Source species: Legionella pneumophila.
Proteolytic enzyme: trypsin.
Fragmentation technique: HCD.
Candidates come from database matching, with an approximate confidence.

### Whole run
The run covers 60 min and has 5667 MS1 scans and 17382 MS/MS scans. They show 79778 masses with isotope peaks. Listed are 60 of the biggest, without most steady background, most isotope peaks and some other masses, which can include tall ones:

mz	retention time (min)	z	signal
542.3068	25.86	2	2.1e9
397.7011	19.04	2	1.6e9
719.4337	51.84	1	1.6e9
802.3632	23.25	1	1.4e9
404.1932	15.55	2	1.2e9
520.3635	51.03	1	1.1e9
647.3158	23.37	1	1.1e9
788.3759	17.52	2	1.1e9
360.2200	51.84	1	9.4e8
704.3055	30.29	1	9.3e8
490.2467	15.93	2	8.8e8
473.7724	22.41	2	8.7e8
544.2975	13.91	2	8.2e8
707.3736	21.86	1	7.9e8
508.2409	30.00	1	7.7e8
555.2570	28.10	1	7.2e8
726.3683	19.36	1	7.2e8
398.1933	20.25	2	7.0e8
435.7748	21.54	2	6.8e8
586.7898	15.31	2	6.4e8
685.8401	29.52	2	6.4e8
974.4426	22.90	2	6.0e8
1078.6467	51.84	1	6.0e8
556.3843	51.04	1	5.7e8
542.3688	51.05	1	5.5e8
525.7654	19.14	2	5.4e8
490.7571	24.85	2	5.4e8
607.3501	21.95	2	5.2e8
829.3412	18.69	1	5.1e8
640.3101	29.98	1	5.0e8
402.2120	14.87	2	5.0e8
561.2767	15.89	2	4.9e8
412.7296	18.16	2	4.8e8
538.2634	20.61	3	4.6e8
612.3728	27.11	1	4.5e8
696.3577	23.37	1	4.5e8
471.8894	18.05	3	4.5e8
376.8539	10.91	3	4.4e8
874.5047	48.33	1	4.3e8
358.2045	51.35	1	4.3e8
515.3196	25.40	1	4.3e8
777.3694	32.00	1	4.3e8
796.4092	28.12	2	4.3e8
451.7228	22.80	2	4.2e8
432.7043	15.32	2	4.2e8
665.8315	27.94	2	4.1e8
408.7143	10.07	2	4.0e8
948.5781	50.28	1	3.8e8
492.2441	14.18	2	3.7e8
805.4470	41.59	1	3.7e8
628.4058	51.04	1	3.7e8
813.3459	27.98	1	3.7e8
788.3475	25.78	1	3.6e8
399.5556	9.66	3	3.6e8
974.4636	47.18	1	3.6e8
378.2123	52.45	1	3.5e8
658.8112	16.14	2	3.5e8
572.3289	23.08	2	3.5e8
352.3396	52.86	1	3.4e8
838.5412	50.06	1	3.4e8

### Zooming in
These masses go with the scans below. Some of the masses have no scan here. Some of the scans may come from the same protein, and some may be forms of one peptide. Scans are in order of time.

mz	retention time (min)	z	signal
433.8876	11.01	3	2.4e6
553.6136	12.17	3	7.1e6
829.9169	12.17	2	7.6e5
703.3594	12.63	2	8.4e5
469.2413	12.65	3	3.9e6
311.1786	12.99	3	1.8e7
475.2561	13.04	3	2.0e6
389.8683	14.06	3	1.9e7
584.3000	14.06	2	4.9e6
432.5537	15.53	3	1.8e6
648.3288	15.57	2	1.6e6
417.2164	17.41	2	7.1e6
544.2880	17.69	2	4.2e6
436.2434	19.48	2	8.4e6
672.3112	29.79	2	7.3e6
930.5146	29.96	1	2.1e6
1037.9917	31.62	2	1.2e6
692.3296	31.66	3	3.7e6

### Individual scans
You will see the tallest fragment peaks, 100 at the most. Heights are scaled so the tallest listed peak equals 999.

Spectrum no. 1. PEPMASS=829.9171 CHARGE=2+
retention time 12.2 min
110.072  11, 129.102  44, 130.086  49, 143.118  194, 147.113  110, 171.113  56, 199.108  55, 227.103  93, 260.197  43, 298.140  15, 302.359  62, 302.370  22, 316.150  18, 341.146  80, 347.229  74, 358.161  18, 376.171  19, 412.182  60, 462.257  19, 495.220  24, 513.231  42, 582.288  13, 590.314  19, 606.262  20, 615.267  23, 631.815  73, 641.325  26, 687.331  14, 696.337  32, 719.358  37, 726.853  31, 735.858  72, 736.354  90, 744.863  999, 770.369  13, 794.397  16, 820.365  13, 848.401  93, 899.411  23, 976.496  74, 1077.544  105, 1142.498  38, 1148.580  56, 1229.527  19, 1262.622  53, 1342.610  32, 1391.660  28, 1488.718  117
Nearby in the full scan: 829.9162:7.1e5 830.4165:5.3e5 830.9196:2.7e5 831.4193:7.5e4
Marked peaks: 147.113 y_1 | 260.197 y_2 | 347.229 y_3 | 462.257 y_4 | 590.314 y_5 | 719.358 y_6 | 848.401 y_7 | 976.496 y_8 | 1077.544 y_9 | 1148.580 y_10 | 1262.622 y_11 | 631.815 y_11++ | 1391.660 y_12 | 696.337 y_12++ | 1488.718 y_13 | 744.863 y_13++ | 794.397 y_14++ | 171.113 b_2 | 582.288 b_6 | 129.102 y_1-H2O | 130.086 y_1-NH3 | 687.331 y_12-H2O++ | 735.858 y_13-H2O++ | 736.354 y_13-NH3++ | 143.118 a_2 | 199.108 int. PE-CO | 227.103 int. PE | 298.140 int. DSI-H2O | 316.150 int. DSI | 341.146 int. PEN | 412.182 int. PENA | 513.231 int. PENAT | 641.325 int. PENATK
Possible peptides: {"AVPENATKEEQDSIK": "high"}
Source protein: Periplasmic chaperone PpiD (JBJ86_07665, A0AAN5PJ34)

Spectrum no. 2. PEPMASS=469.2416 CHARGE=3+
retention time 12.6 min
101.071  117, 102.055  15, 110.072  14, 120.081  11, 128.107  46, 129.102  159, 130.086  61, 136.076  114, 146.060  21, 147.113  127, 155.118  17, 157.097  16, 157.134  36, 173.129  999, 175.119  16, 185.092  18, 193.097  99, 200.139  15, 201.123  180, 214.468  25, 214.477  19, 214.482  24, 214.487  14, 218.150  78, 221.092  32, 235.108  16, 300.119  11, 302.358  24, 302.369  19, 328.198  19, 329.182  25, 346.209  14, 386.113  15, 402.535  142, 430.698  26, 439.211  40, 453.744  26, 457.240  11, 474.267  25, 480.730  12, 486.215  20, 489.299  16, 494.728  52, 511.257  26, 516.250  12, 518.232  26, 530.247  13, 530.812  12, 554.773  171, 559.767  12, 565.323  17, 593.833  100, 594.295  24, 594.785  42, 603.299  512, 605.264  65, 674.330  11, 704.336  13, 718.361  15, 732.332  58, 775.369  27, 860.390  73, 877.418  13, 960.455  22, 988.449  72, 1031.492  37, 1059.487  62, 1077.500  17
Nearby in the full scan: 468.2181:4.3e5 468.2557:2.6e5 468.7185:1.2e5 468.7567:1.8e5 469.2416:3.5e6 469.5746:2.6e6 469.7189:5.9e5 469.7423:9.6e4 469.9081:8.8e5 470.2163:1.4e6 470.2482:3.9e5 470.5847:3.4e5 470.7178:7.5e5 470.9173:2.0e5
Marked peaks: 147.113 y_1 | 218.150 y_2 | 346.209 y_3 | 474.267 y_4 | 453.744 y_7++ | 511.257 y_8++ | 554.773 y_9++ | 402.535 y_10+++ | 201.123 b_2 | 594.785 b_10++ | 129.102 y_1-H2O | 130.086 y_1-NH3 | 200.139 y_2-H2O | 328.198 y_3-H2O | 329.182 y_3-NH3 | 457.240 y_4-NH3 | 594.295 y_10-H2O++ | 173.129 a_2 | 157.097 int. PS-CO | 185.092 int. PS | 300.119 int. PSD | 732.332 int. PSDRFE | 101.071 imm. Q | 102.055 imm. E | 120.081 imm. F
Possible peptides: {"TVPSDRFEQQAK": "fairly high", "TVPSDREFQQAK": "very low"}
These differ by one swap of neighbours.
Source protein: Periplasmic chaperone PpiD (JBJ86_07665, A0AAN5PJ34)

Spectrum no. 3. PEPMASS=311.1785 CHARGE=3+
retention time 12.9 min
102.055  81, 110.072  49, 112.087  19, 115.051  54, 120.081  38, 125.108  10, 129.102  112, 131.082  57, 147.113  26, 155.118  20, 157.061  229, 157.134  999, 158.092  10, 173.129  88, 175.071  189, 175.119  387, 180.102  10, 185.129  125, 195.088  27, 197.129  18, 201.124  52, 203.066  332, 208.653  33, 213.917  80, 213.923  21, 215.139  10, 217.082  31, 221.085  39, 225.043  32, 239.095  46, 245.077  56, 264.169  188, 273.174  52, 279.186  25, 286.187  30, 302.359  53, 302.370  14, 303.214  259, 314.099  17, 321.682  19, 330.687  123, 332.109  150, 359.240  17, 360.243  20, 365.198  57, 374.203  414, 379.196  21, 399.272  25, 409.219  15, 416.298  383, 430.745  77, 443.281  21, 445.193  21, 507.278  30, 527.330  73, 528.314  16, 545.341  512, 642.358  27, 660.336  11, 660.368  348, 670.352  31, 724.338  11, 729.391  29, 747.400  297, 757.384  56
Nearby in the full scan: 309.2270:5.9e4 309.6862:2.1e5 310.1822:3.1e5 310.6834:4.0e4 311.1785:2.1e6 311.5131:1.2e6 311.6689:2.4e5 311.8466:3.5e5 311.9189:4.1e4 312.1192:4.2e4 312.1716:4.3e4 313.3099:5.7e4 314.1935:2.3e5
Marked peaks: 175.119 y_1 | 303.214 y_2 | 416.298 y_3 | 208.653 y_3++ | 545.341 y_4 | 273.174 y_4++ | 660.368 y_5 | 330.687 y_5++ | 747.400 y_6 | 374.203 y_6++ | 430.745 y_7++ | 185.129 b_2 | 158.092 y_1-NH3 | 286.187 y_2-NH3 | 399.272 y_3-NH3 | 527.330 y_4-H2O | 528.314 y_4-NH3 | 264.169 y_4-H2O++ | 642.358 y_5-H2O | 321.682 y_5-H2O++ | 729.391 y_6-H2O | 365.198 y_6-H2O++ | 157.134 a_2 | 173.129 int. LS-CO | 175.071 int. SD-CO | 201.124 int. LS | 203.066 int. SD | 217.082 int. DE-CO | 245.077 int. DE | 314.099 int. SDE-H2O | 332.109 int. SDE | 445.193 int. LSDE | 102.055 imm. E | 112.087 imm. R-NH3
Possible peptides: {"ALSDEIKR": "high"}
Source protein: Periplasmic chaperone PpiD (JBJ86_07665, A0AAN5PJ34)

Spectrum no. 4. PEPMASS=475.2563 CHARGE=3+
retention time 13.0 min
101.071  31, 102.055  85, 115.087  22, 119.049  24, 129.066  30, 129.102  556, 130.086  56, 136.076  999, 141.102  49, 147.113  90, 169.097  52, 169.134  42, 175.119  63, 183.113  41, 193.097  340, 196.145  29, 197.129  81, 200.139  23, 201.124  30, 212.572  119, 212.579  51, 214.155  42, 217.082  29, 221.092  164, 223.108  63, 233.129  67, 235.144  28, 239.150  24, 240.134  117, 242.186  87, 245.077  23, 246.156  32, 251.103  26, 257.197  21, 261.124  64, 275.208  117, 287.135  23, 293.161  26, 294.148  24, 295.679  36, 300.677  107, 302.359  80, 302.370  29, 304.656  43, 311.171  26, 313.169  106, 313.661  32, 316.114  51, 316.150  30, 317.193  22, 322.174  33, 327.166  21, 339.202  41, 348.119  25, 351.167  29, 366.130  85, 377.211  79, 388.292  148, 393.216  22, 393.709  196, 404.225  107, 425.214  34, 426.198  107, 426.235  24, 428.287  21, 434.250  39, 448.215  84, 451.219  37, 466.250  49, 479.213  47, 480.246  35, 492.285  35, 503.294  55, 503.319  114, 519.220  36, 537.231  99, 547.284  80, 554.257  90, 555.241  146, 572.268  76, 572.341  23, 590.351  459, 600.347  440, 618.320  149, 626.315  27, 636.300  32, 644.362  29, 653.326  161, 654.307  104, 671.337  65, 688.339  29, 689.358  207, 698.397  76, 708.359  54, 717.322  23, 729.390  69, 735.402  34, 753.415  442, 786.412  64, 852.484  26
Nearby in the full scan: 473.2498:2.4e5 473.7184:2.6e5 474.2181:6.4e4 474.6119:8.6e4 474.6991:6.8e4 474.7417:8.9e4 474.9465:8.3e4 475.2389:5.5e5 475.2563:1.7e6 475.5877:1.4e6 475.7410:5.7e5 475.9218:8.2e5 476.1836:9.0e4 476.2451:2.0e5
Marked peaks: 147.113 y_1 | 275.208 y_2 | 388.292 y_3 | 503.319 y_4 | 590.351 y_5 | 295.679 y_5++ | 753.415 y_6 | 377.211 y_6++ | 852.484 y_7 | 572.268 b_5 | 671.337 b_6 | 129.102 y_1-H2O | 130.086 y_1-NH3 | 257.197 y_2-H2O | 572.341 y_5-H2O | 735.402 y_6-H2O | 239.150 b_2-H2O | 240.134 b_2-NH3 | 311.171 b_3-NH3 | 425.214 b_4-H2O | 426.198 b_4-NH3 | 554.257 b_5-H2O | 555.241 b_5-NH3 | 653.326 b_6-H2O | 654.307 b_6-NH3 | 327.166 b_6-H2O++ | 101.071 a_1 | 200.139 int. KA | 217.082 int. DE-CO | 223.108 int. YS-CO | 242.186 int. LK | 245.077 int. DE | 251.103 int. YS | 316.114 int. ADE | 316.150 int. SDL | 348.119 int. YSD-H2O | 366.130 int. YSD | 479.213 int. EVYS | 102.055 imm. E | 136.076 imm. Y
Possible peptides: {"QKADEVYSDLKK": "fairly high"}
Source protein: Periplasmic chaperone PpiD (JBJ86_07665, A0AAN5PJ34)

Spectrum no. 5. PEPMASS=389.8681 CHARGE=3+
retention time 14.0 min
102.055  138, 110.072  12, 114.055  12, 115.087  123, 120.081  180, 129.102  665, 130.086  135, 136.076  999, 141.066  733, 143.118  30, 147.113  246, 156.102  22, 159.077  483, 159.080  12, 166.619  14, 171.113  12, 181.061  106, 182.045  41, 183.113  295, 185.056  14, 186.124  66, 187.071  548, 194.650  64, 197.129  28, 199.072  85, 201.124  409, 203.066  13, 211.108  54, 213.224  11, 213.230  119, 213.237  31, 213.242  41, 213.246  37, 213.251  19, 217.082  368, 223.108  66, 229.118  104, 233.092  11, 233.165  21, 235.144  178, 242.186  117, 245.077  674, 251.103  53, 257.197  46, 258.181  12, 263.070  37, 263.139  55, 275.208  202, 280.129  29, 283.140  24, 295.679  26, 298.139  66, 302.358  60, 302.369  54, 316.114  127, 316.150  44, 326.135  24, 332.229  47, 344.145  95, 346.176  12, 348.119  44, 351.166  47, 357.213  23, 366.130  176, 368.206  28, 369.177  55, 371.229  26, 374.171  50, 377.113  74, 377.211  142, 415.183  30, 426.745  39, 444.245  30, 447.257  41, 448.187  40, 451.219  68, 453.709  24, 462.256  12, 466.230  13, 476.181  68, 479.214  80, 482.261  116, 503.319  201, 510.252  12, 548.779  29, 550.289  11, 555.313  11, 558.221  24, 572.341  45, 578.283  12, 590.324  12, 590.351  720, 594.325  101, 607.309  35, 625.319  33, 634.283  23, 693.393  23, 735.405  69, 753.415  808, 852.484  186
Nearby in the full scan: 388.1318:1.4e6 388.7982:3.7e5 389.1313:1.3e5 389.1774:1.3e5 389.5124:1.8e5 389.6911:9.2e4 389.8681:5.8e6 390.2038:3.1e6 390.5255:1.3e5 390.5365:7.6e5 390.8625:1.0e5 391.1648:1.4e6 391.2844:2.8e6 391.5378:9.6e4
Against scan 4, the neutral mass is about 256.16 Da lighter. Shared peaks include that scan's y_1, y_2, y_4, y_5, y_5++, y_6, y_6++ and y_7. Shifted by that mass: that scan's b_6 to 415.183 (b_4 here).
Marked peaks: 147.113 y_1 | 275.208 y_2 | 194.650 y_3++ | 503.319 y_4 | 590.351 y_5 | 295.679 y_5++ | 753.415 y_6 | 377.211 y_6++ | 852.484 y_7 | 426.745 y_7++ | 548.779 y_9++ | 187.071 b_2 | 316.114 b_3 | 415.183 b_4 | 129.102 y_1-H2O | 130.086 y_1-NH3 | 257.197 y_2-H2O | 258.181 y_2-NH3 | 572.341 y_5-H2O | 735.405 y_6-H2O | 368.206 y_6-H2O++ | 482.261 y_8-H2O++ | 159.077 a_2 | 185.056 int. SD-H2O | 201.124 int. EV-CO | 203.066 int. SD | 211.108 int. EV-H2O | 217.082 int. DE-CO | 223.108 int. YS-CO | 229.118 int. EV | 233.092 int. YS-H2O | 235.144 int. VY-CO | 242.186 int. LK | 245.077 int. DE | 251.103 int. YS | 263.139 int. VY | 298.139 int. SDL-H2O | 316.150 int. SDL | 326.135 int. DEV-H2O | 344.145 int. DEV | 348.119 int. YSD-H2O | 357.213 int. DLK | 366.130 int. YSD | 444.245 int. SDLK | 479.214 int. EVYS | 102.055 imm. E | 136.076 imm. Y
Possible peptides: {"ADEVYSDLKK": "high"}
Source protein: Periplasmic chaperone PpiD (JBJ86_07665, A0AAN5PJ34)

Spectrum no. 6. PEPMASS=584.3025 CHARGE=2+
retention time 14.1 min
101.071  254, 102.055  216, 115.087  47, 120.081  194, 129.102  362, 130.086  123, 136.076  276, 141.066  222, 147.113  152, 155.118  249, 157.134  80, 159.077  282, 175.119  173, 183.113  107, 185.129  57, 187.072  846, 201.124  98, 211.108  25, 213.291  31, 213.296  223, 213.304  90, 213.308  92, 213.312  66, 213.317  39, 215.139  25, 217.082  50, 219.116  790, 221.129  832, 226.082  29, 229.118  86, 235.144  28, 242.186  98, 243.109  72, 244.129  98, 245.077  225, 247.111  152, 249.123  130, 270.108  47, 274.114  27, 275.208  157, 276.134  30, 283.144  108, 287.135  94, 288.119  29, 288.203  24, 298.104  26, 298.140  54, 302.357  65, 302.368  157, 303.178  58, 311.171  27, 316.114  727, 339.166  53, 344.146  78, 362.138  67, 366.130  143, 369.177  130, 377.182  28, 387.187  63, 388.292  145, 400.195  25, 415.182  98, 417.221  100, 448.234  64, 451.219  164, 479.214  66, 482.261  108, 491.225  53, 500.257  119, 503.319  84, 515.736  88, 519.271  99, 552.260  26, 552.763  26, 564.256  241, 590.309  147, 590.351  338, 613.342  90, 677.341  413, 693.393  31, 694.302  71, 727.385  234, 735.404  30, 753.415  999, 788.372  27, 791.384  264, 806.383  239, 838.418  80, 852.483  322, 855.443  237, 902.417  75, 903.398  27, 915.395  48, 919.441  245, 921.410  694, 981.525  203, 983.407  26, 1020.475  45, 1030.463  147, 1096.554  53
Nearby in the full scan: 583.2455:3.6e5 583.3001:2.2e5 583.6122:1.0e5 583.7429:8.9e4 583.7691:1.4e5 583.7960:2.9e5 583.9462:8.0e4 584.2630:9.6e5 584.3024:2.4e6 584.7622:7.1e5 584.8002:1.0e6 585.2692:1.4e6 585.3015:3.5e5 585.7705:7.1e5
Same neutral mass as scan 5, at another charge and at about the same time. Recurring here: scan 5's b_3, b_4, y_1, y_2, y_4, y_5, y_6 and y_7.
Marked peaks: 147.113 y_1 | 275.208 y_2 | 388.292 y_3 | 503.319 y_4 | 590.351 y_5 | 753.415 y_6 | 852.483 y_7 | 981.525 y_8 | 1096.554 y_9 | 187.072 b_2 | 316.114 b_3 | 415.182 b_4 | 129.102 y_1-H2O | 130.086 y_1-NH3 | 735.404 y_6-H2O | 482.261 y_8-H2O++ | 298.104 b_3-H2O | 159.077 a_2 | 288.119 a_3 | 387.187 a_4 | 344.146 int. DEV | 366.130 int. YSD | 479.214 int. EVYS | 102.055 imm. E | 136.076 imm. Y
Possible peptides: {"ADEVYSDLKK": "fairly high"}
Source protein: Periplasmic chaperone PpiD (JBJ86_07665, A0AAN5PJ34)

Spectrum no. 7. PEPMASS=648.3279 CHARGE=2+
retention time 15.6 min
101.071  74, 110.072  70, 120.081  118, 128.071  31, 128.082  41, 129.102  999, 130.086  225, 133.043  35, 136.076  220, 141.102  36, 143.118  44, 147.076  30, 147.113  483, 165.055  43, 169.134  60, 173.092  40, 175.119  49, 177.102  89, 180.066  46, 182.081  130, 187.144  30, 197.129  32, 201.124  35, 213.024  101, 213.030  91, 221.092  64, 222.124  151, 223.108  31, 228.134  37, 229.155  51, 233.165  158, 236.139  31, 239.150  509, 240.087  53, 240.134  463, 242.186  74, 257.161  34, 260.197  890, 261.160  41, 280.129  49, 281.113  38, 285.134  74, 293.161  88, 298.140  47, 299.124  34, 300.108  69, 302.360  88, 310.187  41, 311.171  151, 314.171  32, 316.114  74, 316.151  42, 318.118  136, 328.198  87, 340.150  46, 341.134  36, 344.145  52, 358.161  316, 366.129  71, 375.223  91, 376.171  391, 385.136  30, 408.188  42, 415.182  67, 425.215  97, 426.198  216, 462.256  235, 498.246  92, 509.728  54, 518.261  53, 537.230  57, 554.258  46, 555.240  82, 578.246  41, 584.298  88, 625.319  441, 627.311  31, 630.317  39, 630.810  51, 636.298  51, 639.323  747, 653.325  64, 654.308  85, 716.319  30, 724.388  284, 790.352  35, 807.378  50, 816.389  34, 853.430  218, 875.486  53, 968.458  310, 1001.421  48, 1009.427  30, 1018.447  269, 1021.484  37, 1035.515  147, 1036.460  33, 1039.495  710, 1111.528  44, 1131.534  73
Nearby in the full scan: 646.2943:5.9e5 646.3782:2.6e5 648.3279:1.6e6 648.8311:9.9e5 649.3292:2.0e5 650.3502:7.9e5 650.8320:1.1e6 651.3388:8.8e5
Compared with scan 4, the neutral mass is about 128.11 Da lighter. Recurring here: scan 4's y_1. Shifted by that mass: scan 4's y_4 to 375.223 (y_3 here), y_5 to 462.256 (y_4 here), y_6 to 625.319 (y_5 here), y_7 to 724.388 (y_6 here).
Marked peaks: 147.113 y_1 | 260.197 y_2 | 375.223 y_3 | 462.256 y_4 | 625.319 y_5 | 724.388 y_6 | 853.430 y_7 | 968.458 y_8 | 1039.495 y_9 | 584.298 y_10++ | 257.161 b_2 | 328.198 b_3 | 1036.460 b_9 | 129.102 y_1-H2O | 130.086 y_1-NH3 | 242.186 y_2-H2O | 1021.484 y_9-H2O | 239.150 b_2-H2O | 240.134 b_2-NH3 | 310.187 b_3-H2O | 311.171 b_3-NH3 | 425.215 b_4-H2O | 426.198 b_4-NH3 | 554.258 b_5-H2O | 555.240 b_5-NH3 | 653.325 b_6-H2O | 654.308 b_6-NH3 | 816.389 b_7-H2O | 1018.447 b_9-H2O | 509.728 b_9-H2O++ | 1131.534 b_10-H2O | 101.071 a_1 | 639.323 precursor-H2O++ | 298.140 int. SDL-H2O | 316.114 int. ADE | 316.151 int. SDL | 344.145 int. DEV | 366.129 int. YSD | 415.182 int. ADEV | 136.076 imm. Y
Possible peptides: {"QKADEVYSDLK": "high"}
Source protein: Periplasmic chaperone PpiD (JBJ86_07665, A0AAN5PJ34)

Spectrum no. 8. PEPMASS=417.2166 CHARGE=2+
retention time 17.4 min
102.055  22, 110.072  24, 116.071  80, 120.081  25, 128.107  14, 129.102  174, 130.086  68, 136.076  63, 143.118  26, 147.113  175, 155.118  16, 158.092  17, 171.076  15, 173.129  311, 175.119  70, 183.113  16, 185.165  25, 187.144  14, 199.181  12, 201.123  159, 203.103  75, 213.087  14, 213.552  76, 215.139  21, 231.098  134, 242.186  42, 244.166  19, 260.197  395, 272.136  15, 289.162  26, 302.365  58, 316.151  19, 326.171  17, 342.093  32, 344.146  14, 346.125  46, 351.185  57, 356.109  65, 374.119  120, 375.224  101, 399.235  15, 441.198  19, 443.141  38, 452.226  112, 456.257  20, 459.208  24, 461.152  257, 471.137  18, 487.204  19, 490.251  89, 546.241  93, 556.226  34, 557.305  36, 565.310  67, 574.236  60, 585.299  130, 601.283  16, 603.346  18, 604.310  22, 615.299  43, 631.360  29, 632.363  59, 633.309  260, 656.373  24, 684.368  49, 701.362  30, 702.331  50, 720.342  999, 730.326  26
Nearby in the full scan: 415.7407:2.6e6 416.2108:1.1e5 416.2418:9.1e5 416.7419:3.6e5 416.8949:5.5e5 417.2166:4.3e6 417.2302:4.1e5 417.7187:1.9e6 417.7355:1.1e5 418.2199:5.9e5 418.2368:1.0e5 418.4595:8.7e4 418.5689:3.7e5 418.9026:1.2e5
Marked peaks: 147.113 y_1 | 260.197 y_2 | 375.224 y_3 | 490.251 y_4 | 633.309 y_5 | 720.342 y_6 | 201.123 b_2 | 459.208 b_4 | 574.236 b_5 | 129.102 y_1-H2O | 130.086 y_1-NH3 | 242.186 y_2-H2O | 615.299 y_5-H2O | 702.331 y_6-H2O | 183.113 b_2-H2O | 326.171 b_3-H2O | 441.198 b_4-H2O | 556.226 b_5-H2O | 173.129 a_2 | 546.241 a_5 | 203.103 int. SE[Methyl]-CO | 213.087 int. SE[Methyl]-H2O | 231.098 int. SE[Methyl] | 344.146 int. DDI | 346.125 int. SE[Methyl]D | 356.109 int. E[Methyl]DD-H2O | 374.119 int. E[Methyl]DD | 461.152 int. SE[Methyl]DD | 487.204 int. E[Methyl]DDI
Possible peptides: {"ISE[Methyl]DDIK": "fairly high"}
Source protein: Periplasmic chaperone PpiD (JBJ86_07665, A0AAN5PJ34)

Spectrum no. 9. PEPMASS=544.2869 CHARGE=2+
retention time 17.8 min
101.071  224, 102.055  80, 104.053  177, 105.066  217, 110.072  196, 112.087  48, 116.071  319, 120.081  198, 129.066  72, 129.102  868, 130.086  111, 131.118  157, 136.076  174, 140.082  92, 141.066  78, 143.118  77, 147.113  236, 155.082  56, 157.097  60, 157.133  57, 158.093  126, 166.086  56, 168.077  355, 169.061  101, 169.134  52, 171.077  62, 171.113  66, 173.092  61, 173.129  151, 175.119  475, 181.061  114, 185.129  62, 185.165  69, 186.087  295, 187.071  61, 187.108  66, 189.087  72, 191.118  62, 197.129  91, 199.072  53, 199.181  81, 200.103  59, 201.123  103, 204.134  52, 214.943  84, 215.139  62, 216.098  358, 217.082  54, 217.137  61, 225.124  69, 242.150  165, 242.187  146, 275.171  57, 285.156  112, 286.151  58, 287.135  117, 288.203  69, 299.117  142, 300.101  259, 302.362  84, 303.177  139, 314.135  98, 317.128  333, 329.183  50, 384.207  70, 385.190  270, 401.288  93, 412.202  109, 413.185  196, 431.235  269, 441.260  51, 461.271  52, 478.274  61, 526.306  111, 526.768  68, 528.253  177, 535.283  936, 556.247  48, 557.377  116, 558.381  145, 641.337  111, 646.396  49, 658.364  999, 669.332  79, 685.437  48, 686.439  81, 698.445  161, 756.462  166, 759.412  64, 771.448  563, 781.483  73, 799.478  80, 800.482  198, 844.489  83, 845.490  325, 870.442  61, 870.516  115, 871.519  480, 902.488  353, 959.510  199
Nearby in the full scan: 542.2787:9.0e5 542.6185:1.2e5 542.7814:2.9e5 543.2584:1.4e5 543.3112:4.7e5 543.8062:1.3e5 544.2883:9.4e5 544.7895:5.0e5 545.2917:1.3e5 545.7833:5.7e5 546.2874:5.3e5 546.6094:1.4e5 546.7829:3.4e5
Marked peaks: 175.119 y_1 | 303.177 y_2 | 431.235 y_3 | 658.364 y_5 | 771.448 y_6 | 902.488 y_7 | 959.510 y_8 | 186.087 b_2 | 317.128 b_3 | 286.151 y_2-NH3 | 528.253 y_4-NH3 | 641.337 y_5-NH3 | 168.077 b_2-H2O | 169.061 b_2-NH3 | 299.117 b_3-H2O | 300.101 b_3-NH3 | 412.202 b_4-H2O | 413.185 b_4-NH3 | 101.071 a_1 | 158.093 a_2 | 535.283 precursor-H2O++ | 104.053 imm. M | 112.087 imm. R-NH3
Possible peptides: {"QGMLLNQQR": "high"}
Source protein: Periplasmic chaperone PpiD (JBJ86_07665, A0AAN5PJ34)

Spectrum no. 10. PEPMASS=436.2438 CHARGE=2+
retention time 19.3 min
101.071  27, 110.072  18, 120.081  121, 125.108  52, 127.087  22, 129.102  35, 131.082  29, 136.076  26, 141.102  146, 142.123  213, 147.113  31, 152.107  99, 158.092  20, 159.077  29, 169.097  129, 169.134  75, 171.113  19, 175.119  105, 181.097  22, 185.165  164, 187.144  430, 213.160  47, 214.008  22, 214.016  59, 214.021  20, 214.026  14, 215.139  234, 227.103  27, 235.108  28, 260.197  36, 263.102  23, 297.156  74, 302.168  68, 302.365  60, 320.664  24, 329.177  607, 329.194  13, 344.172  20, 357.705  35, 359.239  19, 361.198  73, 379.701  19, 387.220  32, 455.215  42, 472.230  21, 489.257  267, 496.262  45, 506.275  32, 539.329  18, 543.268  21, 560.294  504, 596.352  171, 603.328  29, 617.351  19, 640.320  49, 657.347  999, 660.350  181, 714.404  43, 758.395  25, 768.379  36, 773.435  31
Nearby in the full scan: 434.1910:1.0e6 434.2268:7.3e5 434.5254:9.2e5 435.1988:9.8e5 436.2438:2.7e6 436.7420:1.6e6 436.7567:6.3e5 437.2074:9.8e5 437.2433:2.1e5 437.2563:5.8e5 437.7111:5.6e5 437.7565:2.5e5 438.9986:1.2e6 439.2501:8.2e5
Marked peaks: 175.119 y_1 | 361.198 y_2 | 489.257 y_3 | 560.294 y_4 | 657.347 y_5 | 329.177 y_5++ | 758.395 y_6 | 379.701 y_6++ | 215.139 b_2 | 158.092 y_1-NH3 | 344.172 y_2-NH3 | 472.230 y_3-NH3 | 543.268 y_4-NH3 | 640.320 y_5-NH3 | 320.664 y_5-NH3++ | 187.144 a_2 | 141.102 int. PA-CO | 169.097 int. PA | 297.156 int. PAQ | 101.071 imm. Q
Possible peptides: {"LTPAQWR": "high"}
Source protein: Periplasmic chaperone PpiD (JBJ86_07665, A0AAN5PJ34)

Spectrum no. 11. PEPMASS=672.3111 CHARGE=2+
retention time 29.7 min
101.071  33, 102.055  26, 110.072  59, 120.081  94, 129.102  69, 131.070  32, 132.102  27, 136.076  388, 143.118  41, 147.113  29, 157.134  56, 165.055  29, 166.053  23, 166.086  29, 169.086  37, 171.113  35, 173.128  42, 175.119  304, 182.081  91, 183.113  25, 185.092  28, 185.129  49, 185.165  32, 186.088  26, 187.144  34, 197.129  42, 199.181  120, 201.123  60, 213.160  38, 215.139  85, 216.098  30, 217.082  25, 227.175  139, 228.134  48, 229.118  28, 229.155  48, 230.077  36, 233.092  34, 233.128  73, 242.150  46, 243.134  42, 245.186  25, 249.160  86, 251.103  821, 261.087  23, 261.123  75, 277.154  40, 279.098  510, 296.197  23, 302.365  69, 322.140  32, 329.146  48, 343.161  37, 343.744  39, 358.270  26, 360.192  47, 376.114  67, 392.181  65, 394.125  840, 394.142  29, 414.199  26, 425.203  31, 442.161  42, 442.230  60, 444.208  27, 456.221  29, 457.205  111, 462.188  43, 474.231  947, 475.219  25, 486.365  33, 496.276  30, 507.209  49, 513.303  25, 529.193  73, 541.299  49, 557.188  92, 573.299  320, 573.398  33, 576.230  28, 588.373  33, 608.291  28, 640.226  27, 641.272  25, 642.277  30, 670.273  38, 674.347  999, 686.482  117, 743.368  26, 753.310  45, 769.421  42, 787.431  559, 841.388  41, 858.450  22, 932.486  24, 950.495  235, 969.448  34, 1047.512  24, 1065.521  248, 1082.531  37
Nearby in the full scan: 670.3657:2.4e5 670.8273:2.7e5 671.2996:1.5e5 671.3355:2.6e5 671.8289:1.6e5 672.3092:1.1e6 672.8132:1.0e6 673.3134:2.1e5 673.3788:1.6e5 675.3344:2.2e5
Marked peaks: 175.119 y_1 | 474.231 y_4 | 573.299 y_5 | 674.347 y_6 | 787.431 y_7 | 950.495 y_8 | 1065.521 y_9 | 279.098 b_2 | 394.125 b_3 | 557.188 b_4 | 670.273 b_5 | 456.221 y_4-H2O | 457.205 y_4-NH3 | 769.421 y_7-H2O | 932.486 y_8-H2O | 1047.512 y_9-H2O | 261.087 b_2-H2O | 376.114 b_3-H2O | 753.310 b_6-H2O | 251.103 a_2 | 529.193 a_4 | 642.277 a_5 | 173.128 int. TV-CO | 183.113 int. TV-H2O | 185.092 int. PS | 187.144 int. LT-CO | 197.129 int. VP | 201.123 int. TV | 215.139 int. LT | 249.160 int. YL-CO | 277.154 int. YL | 392.181 int. DYL | 442.161 int. YDY | 136.076 imm. Y
Possible peptides: {"DYDYLTVPSDR": "high"}
Source protein: Periplasmic chaperone PpiD (JBJ86_07665, A0AAN5PJ34)

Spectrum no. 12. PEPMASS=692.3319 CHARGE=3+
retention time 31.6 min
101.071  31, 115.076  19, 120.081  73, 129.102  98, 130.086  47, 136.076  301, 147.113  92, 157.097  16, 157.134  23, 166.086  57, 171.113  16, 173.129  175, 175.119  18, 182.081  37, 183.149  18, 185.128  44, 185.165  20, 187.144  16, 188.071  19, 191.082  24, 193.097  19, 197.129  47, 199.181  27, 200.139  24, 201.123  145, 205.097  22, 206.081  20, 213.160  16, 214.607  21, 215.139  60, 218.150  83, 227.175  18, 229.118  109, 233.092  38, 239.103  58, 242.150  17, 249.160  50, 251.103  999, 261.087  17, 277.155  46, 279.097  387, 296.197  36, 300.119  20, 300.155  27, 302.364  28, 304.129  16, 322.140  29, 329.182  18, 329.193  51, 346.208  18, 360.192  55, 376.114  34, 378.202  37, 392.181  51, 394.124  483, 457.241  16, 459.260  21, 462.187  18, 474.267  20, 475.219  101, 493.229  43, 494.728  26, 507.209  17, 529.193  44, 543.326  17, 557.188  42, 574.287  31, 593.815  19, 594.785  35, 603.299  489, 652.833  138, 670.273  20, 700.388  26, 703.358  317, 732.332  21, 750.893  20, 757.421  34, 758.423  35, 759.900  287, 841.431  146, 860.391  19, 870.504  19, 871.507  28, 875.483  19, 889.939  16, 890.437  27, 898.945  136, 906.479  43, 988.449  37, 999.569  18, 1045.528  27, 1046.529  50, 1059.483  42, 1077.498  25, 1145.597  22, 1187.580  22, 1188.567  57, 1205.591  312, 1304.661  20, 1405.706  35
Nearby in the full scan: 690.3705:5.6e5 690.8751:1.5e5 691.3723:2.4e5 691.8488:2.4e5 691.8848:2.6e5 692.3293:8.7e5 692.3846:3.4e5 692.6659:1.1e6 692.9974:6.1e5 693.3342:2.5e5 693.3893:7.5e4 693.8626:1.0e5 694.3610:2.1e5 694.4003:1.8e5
Relative to scan 2, this peptide measures about 669.27 Da heavier. Recurring here: scan 2's y_1, y_2, y_3 and y_4.
Marked peaks: 147.113 y_1 | 218.150 y_2 | 346.208 y_3 | 474.267 y_4 | 906.479 y_7 | 1205.591 y_10 | 1304.661 y_11 | 652.833 y_11++ | 1405.706 y_12 | 703.358 y_12++ | 759.900 y_13++ | 841.431 y_14++ | 898.945 y_15++ | 279.097 b_2 | 394.124 b_3 | 557.188 b_4 | 670.273 b_5 | 129.102 y_1-H2O | 130.086 y_1-NH3 | 200.139 y_2-H2O | 201.123 y_2-NH3 | 329.182 y_3-NH3 | 457.241 y_4-NH3 | 1187.580 y_10-H2O | 1188.567 y_10-NH3 | 594.785 y_10-NH3++ | 750.893 y_13-H2O++ | 889.939 y_15-H2O++ | 890.437 y_15-NH3++ | 261.087 b_2-H2O | 376.114 b_3-H2O | 251.103 a_2 | 529.193 a_4 | 187.144 int. LT-CO | 197.129 int. VP | 215.139 int. LT | 249.160 int. YL-CO | 277.155 int. YL | 300.119 int. PSD | 360.192 int. YLT-H2O | 378.202 int. YLT | 392.181 int. DYL | 493.229 int. DYLT | 732.332 int. PSDRFE | 101.071 imm. Q | 120.081 imm. F | 136.076 imm. Y
Possible peptides: {"DYDYLTVPSDRFEQQAK": "fairly high", "DYDYLTVPSDREFQQAK": "very low"}
These differ by one swap of neighbours.
Source protein: Periplasmic chaperone PpiD (JBJ86_07665, A0AAN5PJ34)
Likely interfering peptide: LAAEQIDVTLPGR, charge 2, m/z 691.89; its peaks: 175.119 y_1 | 185.128 b_2 | 329.193 y_3 | 543.326 y_5 | 757.421 y_7 | 870.504 y_8

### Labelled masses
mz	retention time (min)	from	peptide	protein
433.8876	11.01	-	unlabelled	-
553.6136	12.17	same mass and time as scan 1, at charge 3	AVPENATKEEQDSIK	Periplasmic chaperone PpiD (A0AAN5PJ34)
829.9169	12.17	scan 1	AVPENATKEEQDSIK	Periplasmic chaperone PpiD (A0AAN5PJ34)
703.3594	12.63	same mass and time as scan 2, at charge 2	TVPSDRFEQQAK	Periplasmic chaperone PpiD (A0AAN5PJ34)
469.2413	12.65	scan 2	TVPSDRFEQQAK	Periplasmic chaperone PpiD (A0AAN5PJ34)
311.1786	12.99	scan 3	ALSDEIKR	Periplasmic chaperone PpiD (A0AAN5PJ34)
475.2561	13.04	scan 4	QKADEVYSDLKK	Periplasmic chaperone PpiD (A0AAN5PJ34)
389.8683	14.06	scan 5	ADEVYSDLKK	Periplasmic chaperone PpiD (A0AAN5PJ34)
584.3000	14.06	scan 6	ADEVYSDLKK	Periplasmic chaperone PpiD (A0AAN5PJ34)
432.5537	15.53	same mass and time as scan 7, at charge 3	QKADEVYSDLK	Periplasmic chaperone PpiD (A0AAN5PJ34)
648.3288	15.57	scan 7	QKADEVYSDLK	Periplasmic chaperone PpiD (A0AAN5PJ34)
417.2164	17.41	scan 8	ISE[Methyl]DDIK	Periplasmic chaperone PpiD (A0AAN5PJ34)
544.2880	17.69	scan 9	QGMLLNQQR	Periplasmic chaperone PpiD (A0AAN5PJ34)
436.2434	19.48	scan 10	LTPAQWR	Periplasmic chaperone PpiD (A0AAN5PJ34)
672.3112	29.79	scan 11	DYDYLTVPSDR	Periplasmic chaperone PpiD (A0AAN5PJ34)
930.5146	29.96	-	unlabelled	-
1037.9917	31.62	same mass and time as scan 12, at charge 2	DYDYLTVPSDRFEQQAK	Periplasmic chaperone PpiD (A0AAN5PJ34)
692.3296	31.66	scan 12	DYDYLTVPSDRFEQQAK	Periplasmic chaperone PpiD (A0AAN5PJ34)

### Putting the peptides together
- Scans 1, 2, 3, 4, 5, 6, 7, 8, 9, 10, 11 and 12: 11 peptides of Periplasmic chaperone PpiD (JBJ86_07665, A0AAN5PJ34). These scans cover residues 151-159, 168-175, 185-208, 259-265 and 272-298 of its 624 residues.